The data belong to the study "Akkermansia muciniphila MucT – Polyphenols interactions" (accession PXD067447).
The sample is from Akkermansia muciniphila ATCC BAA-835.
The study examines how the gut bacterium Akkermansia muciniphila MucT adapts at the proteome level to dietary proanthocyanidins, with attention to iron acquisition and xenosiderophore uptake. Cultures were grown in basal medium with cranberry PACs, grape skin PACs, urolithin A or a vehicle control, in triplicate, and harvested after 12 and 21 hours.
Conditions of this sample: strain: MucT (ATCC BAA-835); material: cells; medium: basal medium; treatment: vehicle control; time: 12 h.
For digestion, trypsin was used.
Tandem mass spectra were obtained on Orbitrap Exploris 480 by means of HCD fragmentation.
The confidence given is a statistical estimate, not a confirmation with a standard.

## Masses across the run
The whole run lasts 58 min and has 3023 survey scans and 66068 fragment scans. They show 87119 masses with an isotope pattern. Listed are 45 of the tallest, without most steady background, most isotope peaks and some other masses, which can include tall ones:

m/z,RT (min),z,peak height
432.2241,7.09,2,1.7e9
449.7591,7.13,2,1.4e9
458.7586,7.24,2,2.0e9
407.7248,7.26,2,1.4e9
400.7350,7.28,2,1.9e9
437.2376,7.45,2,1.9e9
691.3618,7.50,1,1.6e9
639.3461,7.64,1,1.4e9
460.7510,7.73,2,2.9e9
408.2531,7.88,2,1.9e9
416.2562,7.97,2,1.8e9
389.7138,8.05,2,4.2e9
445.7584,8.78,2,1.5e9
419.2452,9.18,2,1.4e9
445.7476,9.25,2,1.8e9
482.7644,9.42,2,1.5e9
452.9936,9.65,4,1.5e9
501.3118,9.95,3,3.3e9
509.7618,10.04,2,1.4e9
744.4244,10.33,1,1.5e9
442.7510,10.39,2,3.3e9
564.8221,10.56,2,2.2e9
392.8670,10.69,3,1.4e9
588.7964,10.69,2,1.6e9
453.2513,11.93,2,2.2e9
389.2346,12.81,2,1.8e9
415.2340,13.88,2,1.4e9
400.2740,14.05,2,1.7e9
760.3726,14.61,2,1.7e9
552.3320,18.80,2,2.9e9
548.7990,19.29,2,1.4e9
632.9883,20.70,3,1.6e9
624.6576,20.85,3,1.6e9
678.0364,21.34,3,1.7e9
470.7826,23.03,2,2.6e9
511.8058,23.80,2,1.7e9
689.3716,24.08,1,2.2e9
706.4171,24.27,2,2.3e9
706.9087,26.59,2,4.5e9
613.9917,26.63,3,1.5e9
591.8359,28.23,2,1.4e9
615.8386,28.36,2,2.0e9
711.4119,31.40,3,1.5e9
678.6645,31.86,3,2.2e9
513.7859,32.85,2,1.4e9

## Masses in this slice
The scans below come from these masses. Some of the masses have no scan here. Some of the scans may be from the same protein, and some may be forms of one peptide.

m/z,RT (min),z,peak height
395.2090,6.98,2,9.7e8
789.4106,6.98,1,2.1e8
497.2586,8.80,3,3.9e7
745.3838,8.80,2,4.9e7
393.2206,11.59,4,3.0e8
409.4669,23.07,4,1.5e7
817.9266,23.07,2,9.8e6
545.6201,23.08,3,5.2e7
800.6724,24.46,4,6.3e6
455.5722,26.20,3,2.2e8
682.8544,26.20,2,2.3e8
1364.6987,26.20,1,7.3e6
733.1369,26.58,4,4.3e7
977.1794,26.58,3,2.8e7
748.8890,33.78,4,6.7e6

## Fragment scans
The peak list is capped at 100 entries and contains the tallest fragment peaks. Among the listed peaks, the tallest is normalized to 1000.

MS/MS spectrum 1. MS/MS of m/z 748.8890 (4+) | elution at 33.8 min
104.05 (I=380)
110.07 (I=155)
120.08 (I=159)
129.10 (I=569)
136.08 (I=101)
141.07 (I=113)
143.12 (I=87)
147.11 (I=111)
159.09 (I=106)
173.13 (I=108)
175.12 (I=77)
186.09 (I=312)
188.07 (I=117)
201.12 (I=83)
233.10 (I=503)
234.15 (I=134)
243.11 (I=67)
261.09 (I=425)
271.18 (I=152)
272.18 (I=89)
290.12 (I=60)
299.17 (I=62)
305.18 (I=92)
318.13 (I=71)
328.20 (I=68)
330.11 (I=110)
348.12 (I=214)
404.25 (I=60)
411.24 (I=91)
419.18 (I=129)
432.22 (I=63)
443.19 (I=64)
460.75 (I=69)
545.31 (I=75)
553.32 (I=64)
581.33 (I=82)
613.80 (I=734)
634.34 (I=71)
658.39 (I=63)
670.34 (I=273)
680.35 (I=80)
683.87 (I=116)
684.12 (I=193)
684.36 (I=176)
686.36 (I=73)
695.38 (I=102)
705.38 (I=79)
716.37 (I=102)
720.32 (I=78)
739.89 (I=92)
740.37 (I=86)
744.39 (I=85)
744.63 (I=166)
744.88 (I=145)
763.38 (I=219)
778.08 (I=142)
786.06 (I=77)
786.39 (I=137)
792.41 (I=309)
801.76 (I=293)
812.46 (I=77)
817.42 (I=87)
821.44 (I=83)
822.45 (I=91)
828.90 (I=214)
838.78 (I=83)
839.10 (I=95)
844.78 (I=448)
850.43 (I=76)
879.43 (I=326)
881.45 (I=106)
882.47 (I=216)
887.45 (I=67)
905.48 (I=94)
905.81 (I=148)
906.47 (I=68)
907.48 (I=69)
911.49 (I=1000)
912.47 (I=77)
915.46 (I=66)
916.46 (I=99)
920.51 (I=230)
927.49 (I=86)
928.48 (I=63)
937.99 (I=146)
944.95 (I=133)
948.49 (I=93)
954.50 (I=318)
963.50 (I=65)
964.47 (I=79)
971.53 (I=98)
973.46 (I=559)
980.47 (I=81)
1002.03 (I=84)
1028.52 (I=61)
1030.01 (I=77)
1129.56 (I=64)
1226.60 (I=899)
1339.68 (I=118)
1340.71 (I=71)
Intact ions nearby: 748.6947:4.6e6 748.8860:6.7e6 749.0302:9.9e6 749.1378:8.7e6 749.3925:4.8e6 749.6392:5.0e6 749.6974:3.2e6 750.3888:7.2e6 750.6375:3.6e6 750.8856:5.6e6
Rank 1: MESLEASNKKLQEDIDQIKSATEVASK
How sure: almost certain
Source protein: Uncharacterized protein (Amuc_1230, B2URH0)
Peak assignments: 104.05 is imm M; 129.10 is y1-H2O; 147.11 is y1; 173.13 is int(SL-CO); 201.12 is int(SL); 233.10 is a2; 234.15 is y2; 261.09 is b2; 305.18 is y3; 330.11 is b3-H2O; 348.12 is b3; 404.25 is y4; 443.19 is b4-H2O; 460.75 is y9++; 581.33 is y11++; 634.34 is y6; 680.35 is b12++; 695.38 is y13++; 705.38 is y7; 744.39 is p-H2O++++; 744.63 is p-NH3++++; 744.88 is b13++; 763.38 is b20+++; 778.08 is y21+++; 792.41 is y8; 801.76 is y22+++; 817.42 is y15++; 844.78 is y23+++; 881.45 is y16++; 882.47 is y24+++; 911.49 is y25+++; 920.51 is y9; 937.99 is y17++; 954.50 is y26+++; 980.47 is b17++; 1002.03 is y18++
Probably co-isolated: GGALGMTMWLPSDDKMHQLR [z=3] - 175.12 is y1; 186.09 is b3; 299.17 is b4; 553.32 is y4; 684.36 is y5; 812.46 is y6; 927.49 is y7; 1226.60 is y10; 1339.68 is y11

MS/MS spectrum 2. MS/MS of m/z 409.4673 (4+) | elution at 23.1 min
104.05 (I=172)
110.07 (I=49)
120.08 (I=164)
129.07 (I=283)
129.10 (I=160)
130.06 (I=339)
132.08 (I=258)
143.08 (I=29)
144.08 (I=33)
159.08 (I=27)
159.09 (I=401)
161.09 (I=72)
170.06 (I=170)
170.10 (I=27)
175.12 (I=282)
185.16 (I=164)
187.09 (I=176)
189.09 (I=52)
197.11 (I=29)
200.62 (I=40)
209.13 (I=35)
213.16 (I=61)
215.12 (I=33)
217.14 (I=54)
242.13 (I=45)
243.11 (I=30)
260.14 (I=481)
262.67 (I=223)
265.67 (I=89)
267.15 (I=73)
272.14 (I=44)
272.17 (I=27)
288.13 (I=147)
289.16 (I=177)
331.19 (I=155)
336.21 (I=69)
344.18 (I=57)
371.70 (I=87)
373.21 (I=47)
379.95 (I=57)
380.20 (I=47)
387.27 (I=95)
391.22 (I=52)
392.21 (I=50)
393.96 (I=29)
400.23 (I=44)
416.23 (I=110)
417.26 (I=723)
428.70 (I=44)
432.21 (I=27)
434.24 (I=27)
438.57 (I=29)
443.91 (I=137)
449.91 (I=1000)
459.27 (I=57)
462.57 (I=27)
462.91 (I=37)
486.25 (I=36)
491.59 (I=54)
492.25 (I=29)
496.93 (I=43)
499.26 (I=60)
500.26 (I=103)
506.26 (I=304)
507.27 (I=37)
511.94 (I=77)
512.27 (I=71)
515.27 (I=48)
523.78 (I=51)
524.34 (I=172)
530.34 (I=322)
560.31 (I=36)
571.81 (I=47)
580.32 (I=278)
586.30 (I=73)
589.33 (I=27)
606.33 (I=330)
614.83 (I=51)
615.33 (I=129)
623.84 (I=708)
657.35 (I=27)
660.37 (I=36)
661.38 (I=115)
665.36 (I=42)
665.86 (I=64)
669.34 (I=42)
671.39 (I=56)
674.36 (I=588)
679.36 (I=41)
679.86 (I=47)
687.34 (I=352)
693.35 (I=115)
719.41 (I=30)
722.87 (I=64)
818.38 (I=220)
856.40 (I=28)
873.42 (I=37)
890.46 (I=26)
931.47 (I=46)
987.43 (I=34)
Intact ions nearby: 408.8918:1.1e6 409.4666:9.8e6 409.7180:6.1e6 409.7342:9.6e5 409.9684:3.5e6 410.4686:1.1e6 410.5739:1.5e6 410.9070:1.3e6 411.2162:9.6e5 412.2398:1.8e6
Rank 1: TWTSLRNDMIKNR
How sure: almost certain
Source protein: Uncharacterized protein (Amuc_1230, B2URH0)
Peak assignments: 104.05 is imm M; 159.09 is imm W; 161.09 is int(TS-CO); 175.12 is y1; 189.09 is int(TS); 200.62 is y3-NH3++; 209.13 is y3++; 260.14 is a2; 265.67 is y4++; 272.14 is y2-NH3; 288.13 is b2; 289.16 is y2; 331.19 is y5++; 380.20 is y6-NH3++; 400.23 is y3-NH3; 416.23 is y10+++; 417.26 is y3; 449.91 is y11+++; 499.26 is int(LRND); 511.94 is y12+++; 515.27 is y8-NH3++; 523.78 is y8++; 530.34 is y4; 571.81 is y9-NH3++; 580.32 is y9++; 614.83 is y10-H2O++; 615.33 is y10-NH3++; 623.84 is y10++; 661.38 is y5; 665.36 is y11-H2O++; 665.86 is y11-NH3++; 674.36 is y11++; 873.42 is y7-NH3

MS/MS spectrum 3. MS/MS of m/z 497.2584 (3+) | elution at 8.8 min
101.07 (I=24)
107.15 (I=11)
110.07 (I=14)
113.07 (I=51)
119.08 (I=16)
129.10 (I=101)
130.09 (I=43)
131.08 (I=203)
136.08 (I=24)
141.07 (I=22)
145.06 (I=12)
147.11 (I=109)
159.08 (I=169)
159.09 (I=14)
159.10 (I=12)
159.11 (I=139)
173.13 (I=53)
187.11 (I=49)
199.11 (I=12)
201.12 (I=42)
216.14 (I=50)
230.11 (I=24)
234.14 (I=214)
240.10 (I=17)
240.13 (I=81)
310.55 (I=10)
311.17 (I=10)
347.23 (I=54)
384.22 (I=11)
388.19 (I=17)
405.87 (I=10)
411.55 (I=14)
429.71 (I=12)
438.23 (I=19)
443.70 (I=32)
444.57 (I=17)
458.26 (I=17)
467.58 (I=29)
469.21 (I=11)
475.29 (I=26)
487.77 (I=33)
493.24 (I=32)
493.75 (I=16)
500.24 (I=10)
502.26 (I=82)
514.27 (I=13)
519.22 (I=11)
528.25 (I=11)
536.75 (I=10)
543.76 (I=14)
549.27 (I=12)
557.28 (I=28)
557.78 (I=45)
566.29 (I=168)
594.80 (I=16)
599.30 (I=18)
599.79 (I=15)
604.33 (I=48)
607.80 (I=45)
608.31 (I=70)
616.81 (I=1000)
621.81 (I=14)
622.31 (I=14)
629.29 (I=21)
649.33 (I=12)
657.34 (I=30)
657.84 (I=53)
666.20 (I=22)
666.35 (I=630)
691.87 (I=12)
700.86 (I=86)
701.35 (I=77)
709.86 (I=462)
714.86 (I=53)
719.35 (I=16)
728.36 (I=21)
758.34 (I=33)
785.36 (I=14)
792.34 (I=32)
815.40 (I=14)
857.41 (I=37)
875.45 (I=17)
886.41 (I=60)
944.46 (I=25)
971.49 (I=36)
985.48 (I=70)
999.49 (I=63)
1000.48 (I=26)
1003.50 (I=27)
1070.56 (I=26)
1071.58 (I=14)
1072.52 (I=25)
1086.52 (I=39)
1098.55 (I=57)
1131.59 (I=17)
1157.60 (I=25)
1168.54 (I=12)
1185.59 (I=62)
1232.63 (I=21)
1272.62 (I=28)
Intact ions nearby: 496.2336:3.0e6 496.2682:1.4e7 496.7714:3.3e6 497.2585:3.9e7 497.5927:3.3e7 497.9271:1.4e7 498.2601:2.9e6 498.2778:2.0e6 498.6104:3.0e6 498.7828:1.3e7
Rank 1: ASVTQQRDEQLSK
How sure: almost certain
Source protein: Uncharacterized protein (Amuc_1230, B2URH0)
Peak assignments: 101.07 is imm Q; 129.10 is y1-H2O; 130.09 is y1-NH3; 131.08 is a2; 141.07 is b2-H2O; 147.11 is y1; 159.08 is b2; 159.11 is int(SV-CO); 173.13 is int(VT-CO); 187.11 is int(SV); 201.12 is int(VT); 216.14 is y2-H2O; 230.11 is int(TQ); 234.14 is y2; 240.13 is b3-H2O; 347.23 is y3; 411.55 is y10+++; 438.23 is y7++; 444.57 is y11+++; 458.26 is y4-NH3; 475.29 is y4; 493.75 is y8-NH3++; 502.26 is y8++; 557.28 is y9-H2O++; 557.78 is y9-NH3++; 566.29 is y9++; 604.33 is y5; 608.31 is y10-NH3++; 616.81 is y10++; 657.84 is y11-NH3++; 666.35 is y11++; 700.86 is y12-H2O++; 701.35 is y6-H2O; 709.86 is y12++; 719.35 is y6; 875.45 is y7; 1232.63 is y10

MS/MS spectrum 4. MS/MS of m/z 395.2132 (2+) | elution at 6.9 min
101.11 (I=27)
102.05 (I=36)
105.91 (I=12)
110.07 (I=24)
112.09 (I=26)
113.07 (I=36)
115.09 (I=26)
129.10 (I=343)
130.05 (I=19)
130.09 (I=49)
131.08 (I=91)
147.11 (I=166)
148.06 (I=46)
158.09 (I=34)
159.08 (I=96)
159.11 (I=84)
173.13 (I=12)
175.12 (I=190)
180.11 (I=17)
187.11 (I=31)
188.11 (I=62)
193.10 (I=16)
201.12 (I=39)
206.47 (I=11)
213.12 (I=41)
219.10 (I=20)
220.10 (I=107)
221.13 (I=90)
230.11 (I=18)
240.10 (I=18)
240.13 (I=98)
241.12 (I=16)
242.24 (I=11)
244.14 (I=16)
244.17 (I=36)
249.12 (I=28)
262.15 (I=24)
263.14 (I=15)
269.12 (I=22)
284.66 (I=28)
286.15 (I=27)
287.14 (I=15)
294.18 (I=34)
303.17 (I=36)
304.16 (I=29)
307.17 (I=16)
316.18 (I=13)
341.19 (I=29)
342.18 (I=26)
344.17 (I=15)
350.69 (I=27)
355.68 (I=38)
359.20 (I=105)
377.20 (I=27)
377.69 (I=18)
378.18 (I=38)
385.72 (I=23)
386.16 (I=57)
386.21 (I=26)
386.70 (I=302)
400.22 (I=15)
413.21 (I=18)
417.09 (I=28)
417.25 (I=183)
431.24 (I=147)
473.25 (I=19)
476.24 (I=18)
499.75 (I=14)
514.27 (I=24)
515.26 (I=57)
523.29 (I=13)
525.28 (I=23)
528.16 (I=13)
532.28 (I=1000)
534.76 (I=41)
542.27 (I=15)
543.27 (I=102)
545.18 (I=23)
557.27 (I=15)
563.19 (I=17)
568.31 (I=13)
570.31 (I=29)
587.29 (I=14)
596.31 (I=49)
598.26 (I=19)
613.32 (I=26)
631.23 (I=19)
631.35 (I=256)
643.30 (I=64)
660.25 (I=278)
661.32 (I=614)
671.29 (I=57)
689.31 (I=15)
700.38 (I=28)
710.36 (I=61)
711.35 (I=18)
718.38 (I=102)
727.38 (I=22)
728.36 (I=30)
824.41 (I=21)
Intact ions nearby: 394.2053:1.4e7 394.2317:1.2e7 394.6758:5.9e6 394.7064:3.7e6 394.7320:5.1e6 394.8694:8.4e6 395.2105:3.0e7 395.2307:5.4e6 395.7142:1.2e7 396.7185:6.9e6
Compared with scan 3, the neutral mass is about 700.34 Da lighter. Recurring here: scan 3's b2. Shifted by that mass, divided by the ion's charge: scan 3's y10 to 532.28 (y4 here), y11++ to 316.18 (y5++ here).
Rank 1: ASVTQQR
How sure: highly likely
Source protein: Uncharacterized protein (Amuc_1230, B2URH0)
Peak assignments: 112.09 is imm R-NH3; 131.08 is a2; 158.09 is y1-NH3; 159.08 is b2; 175.12 is y1; 240.13 is b3-H2O; 286.15 is y2-NH3; 303.17 is y2; 307.17 is y5-H2O++; 316.18 is y5++; 350.69 is y6-H2O++; 386.21 is p-H2O++; 386.70 is p-NH3++; 431.24 is y3; 514.27 is y4-H2O; 515.26 is y4-NH3; 532.28 is y4; 631.35 is y5; 700.38 is y6-H2O; 718.38 is y6

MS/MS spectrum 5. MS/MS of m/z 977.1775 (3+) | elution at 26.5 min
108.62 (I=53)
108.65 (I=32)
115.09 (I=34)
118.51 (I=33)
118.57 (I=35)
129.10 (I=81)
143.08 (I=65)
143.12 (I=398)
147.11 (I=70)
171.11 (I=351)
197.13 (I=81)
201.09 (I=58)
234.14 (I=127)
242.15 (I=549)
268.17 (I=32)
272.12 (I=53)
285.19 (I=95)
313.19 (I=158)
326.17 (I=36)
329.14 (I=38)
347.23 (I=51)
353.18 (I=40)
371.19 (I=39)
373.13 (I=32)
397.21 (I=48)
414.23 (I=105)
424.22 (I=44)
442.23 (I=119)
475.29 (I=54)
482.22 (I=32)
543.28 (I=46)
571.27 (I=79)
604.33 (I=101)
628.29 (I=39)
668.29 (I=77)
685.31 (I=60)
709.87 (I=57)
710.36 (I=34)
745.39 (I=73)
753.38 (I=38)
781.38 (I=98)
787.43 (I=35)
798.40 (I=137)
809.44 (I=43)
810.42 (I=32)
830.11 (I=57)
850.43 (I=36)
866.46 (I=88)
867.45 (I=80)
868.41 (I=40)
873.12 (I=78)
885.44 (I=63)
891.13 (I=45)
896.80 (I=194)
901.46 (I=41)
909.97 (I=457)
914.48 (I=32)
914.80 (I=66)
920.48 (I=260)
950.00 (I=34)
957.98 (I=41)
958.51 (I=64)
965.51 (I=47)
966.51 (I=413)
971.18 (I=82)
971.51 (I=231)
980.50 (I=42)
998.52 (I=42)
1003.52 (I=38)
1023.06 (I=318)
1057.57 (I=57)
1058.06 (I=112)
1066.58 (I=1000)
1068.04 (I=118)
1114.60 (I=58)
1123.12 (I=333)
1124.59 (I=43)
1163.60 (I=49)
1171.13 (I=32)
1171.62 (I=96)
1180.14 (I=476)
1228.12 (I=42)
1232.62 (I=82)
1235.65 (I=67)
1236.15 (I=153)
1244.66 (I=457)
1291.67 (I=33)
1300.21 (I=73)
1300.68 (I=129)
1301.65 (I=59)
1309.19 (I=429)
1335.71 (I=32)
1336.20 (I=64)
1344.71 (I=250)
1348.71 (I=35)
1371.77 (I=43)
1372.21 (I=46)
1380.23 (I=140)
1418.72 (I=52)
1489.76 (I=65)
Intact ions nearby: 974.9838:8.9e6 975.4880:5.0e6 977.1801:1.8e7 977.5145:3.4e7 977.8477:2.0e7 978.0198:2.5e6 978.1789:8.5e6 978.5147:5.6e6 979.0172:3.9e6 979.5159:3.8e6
Against scan 3, this peptide measures about 1439.76 Da heavier. The peaks in common include scan 3's y1, y2, y3, y4, y5, y10 and y12++.
Rank 1: GLAAEENLSLISNKASVTQQRDEQLSK
How sure: almost certain
Source protein: Uncharacterized protein (Amuc_1230, B2URH0)
Peak assignments: 115.09 is int(AA-CO); 129.10 is y1-H2O; 143.08 is int(AA); 143.12 is a2; 147.11 is y1; 171.11 is b2; 201.09 is int(AE); 234.14 is y2; 242.15 is b3; 272.12 is int(AAE); 285.19 is a4; 313.19 is b4; 347.23 is y3; 353.18 is int(EQL-H2O); 371.19 is int(EQL); 373.13 is int(EEN); 414.23 is a5; 424.22 is b5-H2O; 442.23 is b5; 475.29 is y4; 543.28 is a6; 571.27 is b6; 604.33 is y5; 668.29 is b7-NH3; 685.31 is b7; 709.87 is y12++; 745.39 is y13++; 781.38 is b8-NH3; 798.40 is b8; 809.44 is y14++; 866.46 is y15++; 868.41 is b9-NH3; 885.44 is b9; 896.80 is y24+++; 901.46 is y16-NH3++; 909.97 is y16++; 920.48 is y25+++; 966.51 is y17++; 971.18 is p-H2O+++; 971.51 is p-NH3+++; 980.50 is b10-H2O; 998.52 is b10; 1003.52 is y8; 1023.06 is y18++; 1057.57 is y19-H2O++; 1058.06 is y19-NH3++; 1066.58 is y19++; 1114.60 is y20-NH3++; 1123.12 is y20++; 1163.60 is b22++; 1171.13 is y21-H2O++; 1171.62 is y21-NH3++; 1180.14 is y21++; 1228.12 is b23++; 1232.62 is y10; 1235.65 is y22-H2O++; 1236.15 is y22-NH3++; 1244.66 is y22++; 1300.68 is y23-NH3++; 1309.19 is y23++; 1344.71 is y24++; 1348.71 is b25++; 1380.23 is y25++; 1418.72 is y12; 1489.76 is y13

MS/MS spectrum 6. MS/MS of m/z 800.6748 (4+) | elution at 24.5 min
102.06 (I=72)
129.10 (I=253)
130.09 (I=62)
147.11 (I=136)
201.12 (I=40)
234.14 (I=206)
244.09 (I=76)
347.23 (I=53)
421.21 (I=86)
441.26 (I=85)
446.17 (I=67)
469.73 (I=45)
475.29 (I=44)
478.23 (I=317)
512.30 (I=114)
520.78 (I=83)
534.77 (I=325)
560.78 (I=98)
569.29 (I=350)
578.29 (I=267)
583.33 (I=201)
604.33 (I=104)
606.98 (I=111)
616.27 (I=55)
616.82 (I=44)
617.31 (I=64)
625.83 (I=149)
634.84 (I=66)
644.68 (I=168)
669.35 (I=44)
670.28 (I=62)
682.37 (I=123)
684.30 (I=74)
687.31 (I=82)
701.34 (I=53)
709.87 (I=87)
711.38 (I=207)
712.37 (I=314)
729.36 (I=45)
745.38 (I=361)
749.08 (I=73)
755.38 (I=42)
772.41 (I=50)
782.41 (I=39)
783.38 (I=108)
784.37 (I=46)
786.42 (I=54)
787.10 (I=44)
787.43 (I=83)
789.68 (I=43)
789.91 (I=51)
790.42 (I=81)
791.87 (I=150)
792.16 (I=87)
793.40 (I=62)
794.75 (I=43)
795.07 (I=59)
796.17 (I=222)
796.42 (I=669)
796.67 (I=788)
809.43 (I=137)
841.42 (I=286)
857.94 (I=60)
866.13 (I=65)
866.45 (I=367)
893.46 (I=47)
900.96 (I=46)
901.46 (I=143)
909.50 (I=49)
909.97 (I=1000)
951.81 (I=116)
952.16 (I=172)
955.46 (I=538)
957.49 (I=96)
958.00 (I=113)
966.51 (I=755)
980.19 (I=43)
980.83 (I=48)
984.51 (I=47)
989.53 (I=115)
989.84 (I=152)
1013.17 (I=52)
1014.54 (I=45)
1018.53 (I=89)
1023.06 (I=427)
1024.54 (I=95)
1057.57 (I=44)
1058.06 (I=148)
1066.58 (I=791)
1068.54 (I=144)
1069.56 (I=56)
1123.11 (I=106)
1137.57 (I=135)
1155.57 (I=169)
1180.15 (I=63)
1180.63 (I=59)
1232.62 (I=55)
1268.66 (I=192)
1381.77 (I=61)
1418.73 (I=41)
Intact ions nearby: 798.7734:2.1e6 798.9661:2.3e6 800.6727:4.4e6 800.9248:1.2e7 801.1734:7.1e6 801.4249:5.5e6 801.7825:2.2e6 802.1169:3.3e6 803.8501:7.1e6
Relative to scan 5, the neutral mass is about 270.16 Da heavier. The peaks in common include scan 5's y14++, y15++, y16++, y17++, y18++, y19++, y20++ and y21++. Shifted by that mass: that scan's b3 to 512.30 (b5 here), b4 to 583.33 (b6 here), b5 to 712.37 (b7 here), b6 to 841.42 (b8 here), b7 to 955.46 (b9 here).
Rank 1: NRGLAAEENLSLISNKASVTQQRDEQLSK
How sure: almost certain
Source protein: Uncharacterized protein (Amuc_1230, B2URH0)
Peak assignments: 102.06 is imm E; 129.10 is y1-H2O; 130.09 is y1-NH3; 147.11 is y1; 201.12 is int(LS); 234.14 is y2; 244.09 is int(EN); 347.23 is y3; 421.21 is b8++; 441.26 is b4; 469.73 is b9-NH3++; 475.29 is y4; 478.23 is b9++; 512.30 is b5; 534.77 is b10++; 569.29 is b11-H2O++; 578.29 is b11++; 583.33 is b6; 604.33 is y5; 606.98 is y16+++; 616.82 is y10++; 625.83 is b12-H2O++; 634.84 is b12++; 644.68 is y17+++; 682.37 is y18+++; 709.87 is y12++; 711.38 is y19+++; 712.37 is b7; 745.38 is y13++; 749.08 is y20+++; 787.10 is y21+++; 787.43 is y21+++ 13C; 796.17 is p-H2O++++; 796.42 is p-NH3++++; 796.67 is p-NH3++++ 13C; 809.43 is y14++; 841.42 is b8; 857.94 is y15-NH3++; 866.13 is b24+++; 866.45 is y15++; 900.96 is y16-H2O++; 901.46 is y16-NH3++; 909.97 is y16++; 951.81 is b26+++; 955.46 is b9; 958.00 is y17-NH3++; 966.51 is y17++; 989.53 is b27+++; 1014.54 is y18-NH3++; 1018.53 is b28+++; 1023.06 is y18++; 1057.57 is y19-H2O++; 1058.06 is y19-NH3++; 1066.58 is y19++; 1068.54 is b10; 1123.11 is y20++; 1137.57 is b11-H2O; 1155.57 is b11; 1180.15 is y21++; 1232.62 is y10; 1268.66 is b12; 1418.73 is y12

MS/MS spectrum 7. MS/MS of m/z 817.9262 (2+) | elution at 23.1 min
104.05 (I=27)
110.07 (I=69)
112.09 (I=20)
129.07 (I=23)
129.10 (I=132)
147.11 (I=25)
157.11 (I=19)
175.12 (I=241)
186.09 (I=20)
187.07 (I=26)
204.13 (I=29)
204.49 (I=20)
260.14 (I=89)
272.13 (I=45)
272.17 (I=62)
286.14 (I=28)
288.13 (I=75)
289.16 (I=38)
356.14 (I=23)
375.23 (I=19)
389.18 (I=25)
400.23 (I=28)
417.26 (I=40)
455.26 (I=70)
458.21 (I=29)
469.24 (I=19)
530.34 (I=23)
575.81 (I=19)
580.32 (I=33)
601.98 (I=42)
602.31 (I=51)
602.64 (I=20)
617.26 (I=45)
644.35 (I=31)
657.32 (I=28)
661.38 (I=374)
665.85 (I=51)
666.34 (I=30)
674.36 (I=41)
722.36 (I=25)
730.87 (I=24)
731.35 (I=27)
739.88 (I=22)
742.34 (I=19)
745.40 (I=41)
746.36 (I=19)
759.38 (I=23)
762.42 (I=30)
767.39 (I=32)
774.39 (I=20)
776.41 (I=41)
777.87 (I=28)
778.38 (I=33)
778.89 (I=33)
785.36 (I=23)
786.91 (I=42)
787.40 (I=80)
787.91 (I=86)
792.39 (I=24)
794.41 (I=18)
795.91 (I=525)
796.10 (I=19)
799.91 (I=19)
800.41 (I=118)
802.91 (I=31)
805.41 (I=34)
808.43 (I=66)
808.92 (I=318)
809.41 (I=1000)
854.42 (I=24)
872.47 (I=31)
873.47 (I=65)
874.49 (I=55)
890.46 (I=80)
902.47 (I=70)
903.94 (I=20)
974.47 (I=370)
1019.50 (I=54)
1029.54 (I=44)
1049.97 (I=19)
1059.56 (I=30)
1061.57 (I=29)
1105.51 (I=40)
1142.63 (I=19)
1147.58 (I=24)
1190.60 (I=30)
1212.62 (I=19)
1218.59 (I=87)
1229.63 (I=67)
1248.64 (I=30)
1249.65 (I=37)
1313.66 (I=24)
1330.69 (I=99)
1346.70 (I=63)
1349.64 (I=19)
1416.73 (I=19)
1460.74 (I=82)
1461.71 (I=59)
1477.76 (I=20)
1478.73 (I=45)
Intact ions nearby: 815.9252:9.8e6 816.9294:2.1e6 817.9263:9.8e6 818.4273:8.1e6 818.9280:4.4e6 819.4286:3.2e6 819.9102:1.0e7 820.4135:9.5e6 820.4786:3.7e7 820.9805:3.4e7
The same neutral mass as scan 2, at another charge and at about the same time. The peaks in common include that scan's b2, y1, y2, y3, y4, y5, y9++ and y11++.
Rank 1: TWTSLRNDMIKNR
How sure: almost certain
Source protein: Uncharacterized protein (Amuc_1230, B2URH0)
Peak assignments: 104.05 is imm M; 112.09 is imm R-NH3; 157.11 is y1-H2O; 175.12 is y1; 260.14 is a2; 272.13 is y2-NH3; 288.13 is b2; 289.16 is y2; 389.18 is b3; 400.23 is y3-NH3; 417.26 is y3; 458.21 is b4-H2O; 530.34 is y4; 580.32 is y9++; 644.35 is y5-NH3; 661.38 is y5; 665.85 is y11-NH3++; 674.36 is y11++; 722.36 is b12-NH3++; 730.87 is b12++; 745.40 is b6; 759.38 is y6-NH3; 767.39 is y12++; 776.41 is y6; 808.92 is p-H2O++; 809.41 is p-NH3++; 890.46 is y7; 974.47 is b8; 1029.54 is y8-NH3; 1105.51 is b9; 1142.63 is y9-NH3; 1190.60 is a10; 1218.59 is b10; 1229.63 is y10-NH3; 1330.69 is y11-NH3; 1346.70 is b11; 1460.74 is b12

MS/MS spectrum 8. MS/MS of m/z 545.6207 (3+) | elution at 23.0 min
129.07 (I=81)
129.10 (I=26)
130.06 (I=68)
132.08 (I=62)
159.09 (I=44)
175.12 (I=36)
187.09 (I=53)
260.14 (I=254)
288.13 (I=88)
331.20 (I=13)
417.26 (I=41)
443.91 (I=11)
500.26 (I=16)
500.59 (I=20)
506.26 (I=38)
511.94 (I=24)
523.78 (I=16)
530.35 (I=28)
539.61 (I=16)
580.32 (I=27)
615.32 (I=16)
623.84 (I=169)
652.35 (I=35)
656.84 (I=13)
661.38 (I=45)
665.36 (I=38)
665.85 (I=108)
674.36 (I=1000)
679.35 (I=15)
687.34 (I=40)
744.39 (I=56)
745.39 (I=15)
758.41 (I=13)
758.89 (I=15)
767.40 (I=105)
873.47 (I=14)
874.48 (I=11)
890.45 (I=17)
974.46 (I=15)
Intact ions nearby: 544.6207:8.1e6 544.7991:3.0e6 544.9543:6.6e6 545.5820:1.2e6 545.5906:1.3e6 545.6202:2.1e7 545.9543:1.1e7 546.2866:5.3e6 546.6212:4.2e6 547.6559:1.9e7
The same neutral mass as scan 2, in a different charge state and at about the same time. The peaks in common include scan 2's y4, y5, y5++, y8++, y9++, y10++, y11++ and y12+++.
Rank 1: TWTSLRNDMIKNR
How sure: almost certain
Source protein: Uncharacterized protein (Amuc_1230, B2URH0)
Peak assignments: 159.09 is imm W; 175.12 is y1; 260.14 is a2; 288.13 is b2; 331.20 is y5++; 417.26 is y3; 511.94 is y12+++; 523.78 is y8++; 530.35 is y4; 539.61 is p-H2O+++; 580.32 is y9++; 615.32 is y10-NH3++; 623.84 is y10++; 661.38 is y5; 665.36 is y11-H2O++; 665.85 is y11-NH3++; 674.36 is y11++; 758.41 is y6-H2O; 758.89 is y12-NH3++; 767.40 is y12++; 890.45 is y7; 974.46 is b8

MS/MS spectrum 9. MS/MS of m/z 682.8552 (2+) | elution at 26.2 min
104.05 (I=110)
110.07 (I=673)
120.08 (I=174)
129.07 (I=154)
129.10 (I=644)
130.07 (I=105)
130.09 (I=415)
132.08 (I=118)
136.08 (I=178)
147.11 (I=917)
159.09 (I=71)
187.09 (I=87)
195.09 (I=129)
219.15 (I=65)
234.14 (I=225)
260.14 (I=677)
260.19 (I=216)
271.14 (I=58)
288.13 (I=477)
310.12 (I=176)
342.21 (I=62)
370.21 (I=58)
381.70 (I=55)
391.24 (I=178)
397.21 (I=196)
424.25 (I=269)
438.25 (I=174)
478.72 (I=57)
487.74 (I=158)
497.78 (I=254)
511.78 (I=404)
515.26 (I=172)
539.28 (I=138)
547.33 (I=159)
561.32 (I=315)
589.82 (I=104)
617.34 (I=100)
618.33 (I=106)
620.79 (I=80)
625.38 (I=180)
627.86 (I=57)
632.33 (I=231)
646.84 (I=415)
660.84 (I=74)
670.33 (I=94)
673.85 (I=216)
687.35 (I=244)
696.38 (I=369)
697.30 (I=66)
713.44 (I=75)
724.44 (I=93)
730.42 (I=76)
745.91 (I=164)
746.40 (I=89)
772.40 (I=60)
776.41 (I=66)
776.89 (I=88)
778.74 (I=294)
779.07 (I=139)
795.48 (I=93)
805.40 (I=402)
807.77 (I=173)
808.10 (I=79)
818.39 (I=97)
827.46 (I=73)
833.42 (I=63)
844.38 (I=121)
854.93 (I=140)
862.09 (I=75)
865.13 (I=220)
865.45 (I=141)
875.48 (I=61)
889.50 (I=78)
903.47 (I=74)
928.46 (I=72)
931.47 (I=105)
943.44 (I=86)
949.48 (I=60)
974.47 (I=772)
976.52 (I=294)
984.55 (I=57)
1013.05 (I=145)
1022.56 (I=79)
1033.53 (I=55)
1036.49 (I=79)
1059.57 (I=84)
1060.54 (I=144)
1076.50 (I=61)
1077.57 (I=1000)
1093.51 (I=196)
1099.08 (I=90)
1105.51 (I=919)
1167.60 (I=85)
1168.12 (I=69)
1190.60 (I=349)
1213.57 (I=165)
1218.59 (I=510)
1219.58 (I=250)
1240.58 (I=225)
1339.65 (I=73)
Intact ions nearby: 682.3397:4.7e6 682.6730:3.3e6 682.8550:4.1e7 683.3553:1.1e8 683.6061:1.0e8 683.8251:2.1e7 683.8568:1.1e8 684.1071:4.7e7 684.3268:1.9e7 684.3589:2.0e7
Relative to scan 7, this peptide measures about 270.14 Da lighter. The peaks in common include that scan's b2, b8, b9 and b10. Shifted by that mass, divided by the ion's charge: that scan's y3 to 147.11 (y1 here), y4 to 260.19 (y2 here), y5 to 391.24 (y3 here), y11++ to 539.28 (y9++ here), y12++ to 632.33 (y10++ here).
Rank 1: TWTSLRNDMIK
How sure: almost certain
Source protein: Uncharacterized protein (Amuc_1230, B2URH0)
Peak assignments: 104.05 is imm M; 129.10 is y1-H2O; 130.09 is y1-NH3; 147.11 is y1; 159.09 is imm W; 260.14 is a2; 260.19 is y2; 288.13 is b2; 391.24 is y3; 487.74 is b8++; 539.28 is y9++; 632.33 is y10++; 673.85 is p-H2O++; 776.41 is y6; 974.47 is b8; 976.52 is y8; 1060.54 is y9-NH3; 1077.57 is y9; 1105.51 is b9; 1190.60 is a10; 1218.59 is b10

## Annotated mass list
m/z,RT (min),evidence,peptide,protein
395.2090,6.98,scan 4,ASVTQQR,Uncharacterized protein (B2URH0)
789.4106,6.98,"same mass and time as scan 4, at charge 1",ASVTQQR,Uncharacterized protein (B2URH0)
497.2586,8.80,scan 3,ASVTQQRDEQLSK,Uncharacterized protein (B2URH0)
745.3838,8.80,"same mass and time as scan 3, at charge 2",ASVTQQRDEQLSK,Uncharacterized protein (B2URH0)
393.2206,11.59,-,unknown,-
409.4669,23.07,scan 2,TWTSLRNDMIKNR,Uncharacterized protein (B2URH0)
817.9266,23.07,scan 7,TWTSLRNDMIKNR,Uncharacterized protein (B2URH0)
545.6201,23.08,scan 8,TWTSLRNDMIKNR,Uncharacterized protein (B2URH0)
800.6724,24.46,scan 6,NRGLAAEENLSLISNKASVTQQRDEQLSK,Uncharacterized protein (B2URH0)
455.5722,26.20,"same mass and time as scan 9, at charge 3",TWTSLRNDMIK,Uncharacterized protein (B2URH0)
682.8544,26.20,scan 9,TWTSLRNDMIK,Uncharacterized protein (B2URH0)
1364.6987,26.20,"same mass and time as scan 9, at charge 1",TWTSLRNDMIK,Uncharacterized protein (B2URH0)
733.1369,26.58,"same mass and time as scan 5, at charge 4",GLAAEENLSLISNKASVTQQRDEQLSK,Uncharacterized protein (B2URH0)
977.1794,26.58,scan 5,GLAAEENLSLISNKASVTQQRDEQLSK,Uncharacterized protein (B2URH0)
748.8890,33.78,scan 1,MESLEASNKKLQEDIDQIKSATEVASK,Uncharacterized protein (B2URH0)

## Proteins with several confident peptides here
- Scans 1, 2, 3, 4, 5, 6, 7, 8 and 9: 7 peptides of Uncharacterized protein (Amuc_1230, B2URH0). These scans cover residues 51-90 and 134-160 of its 271 residues.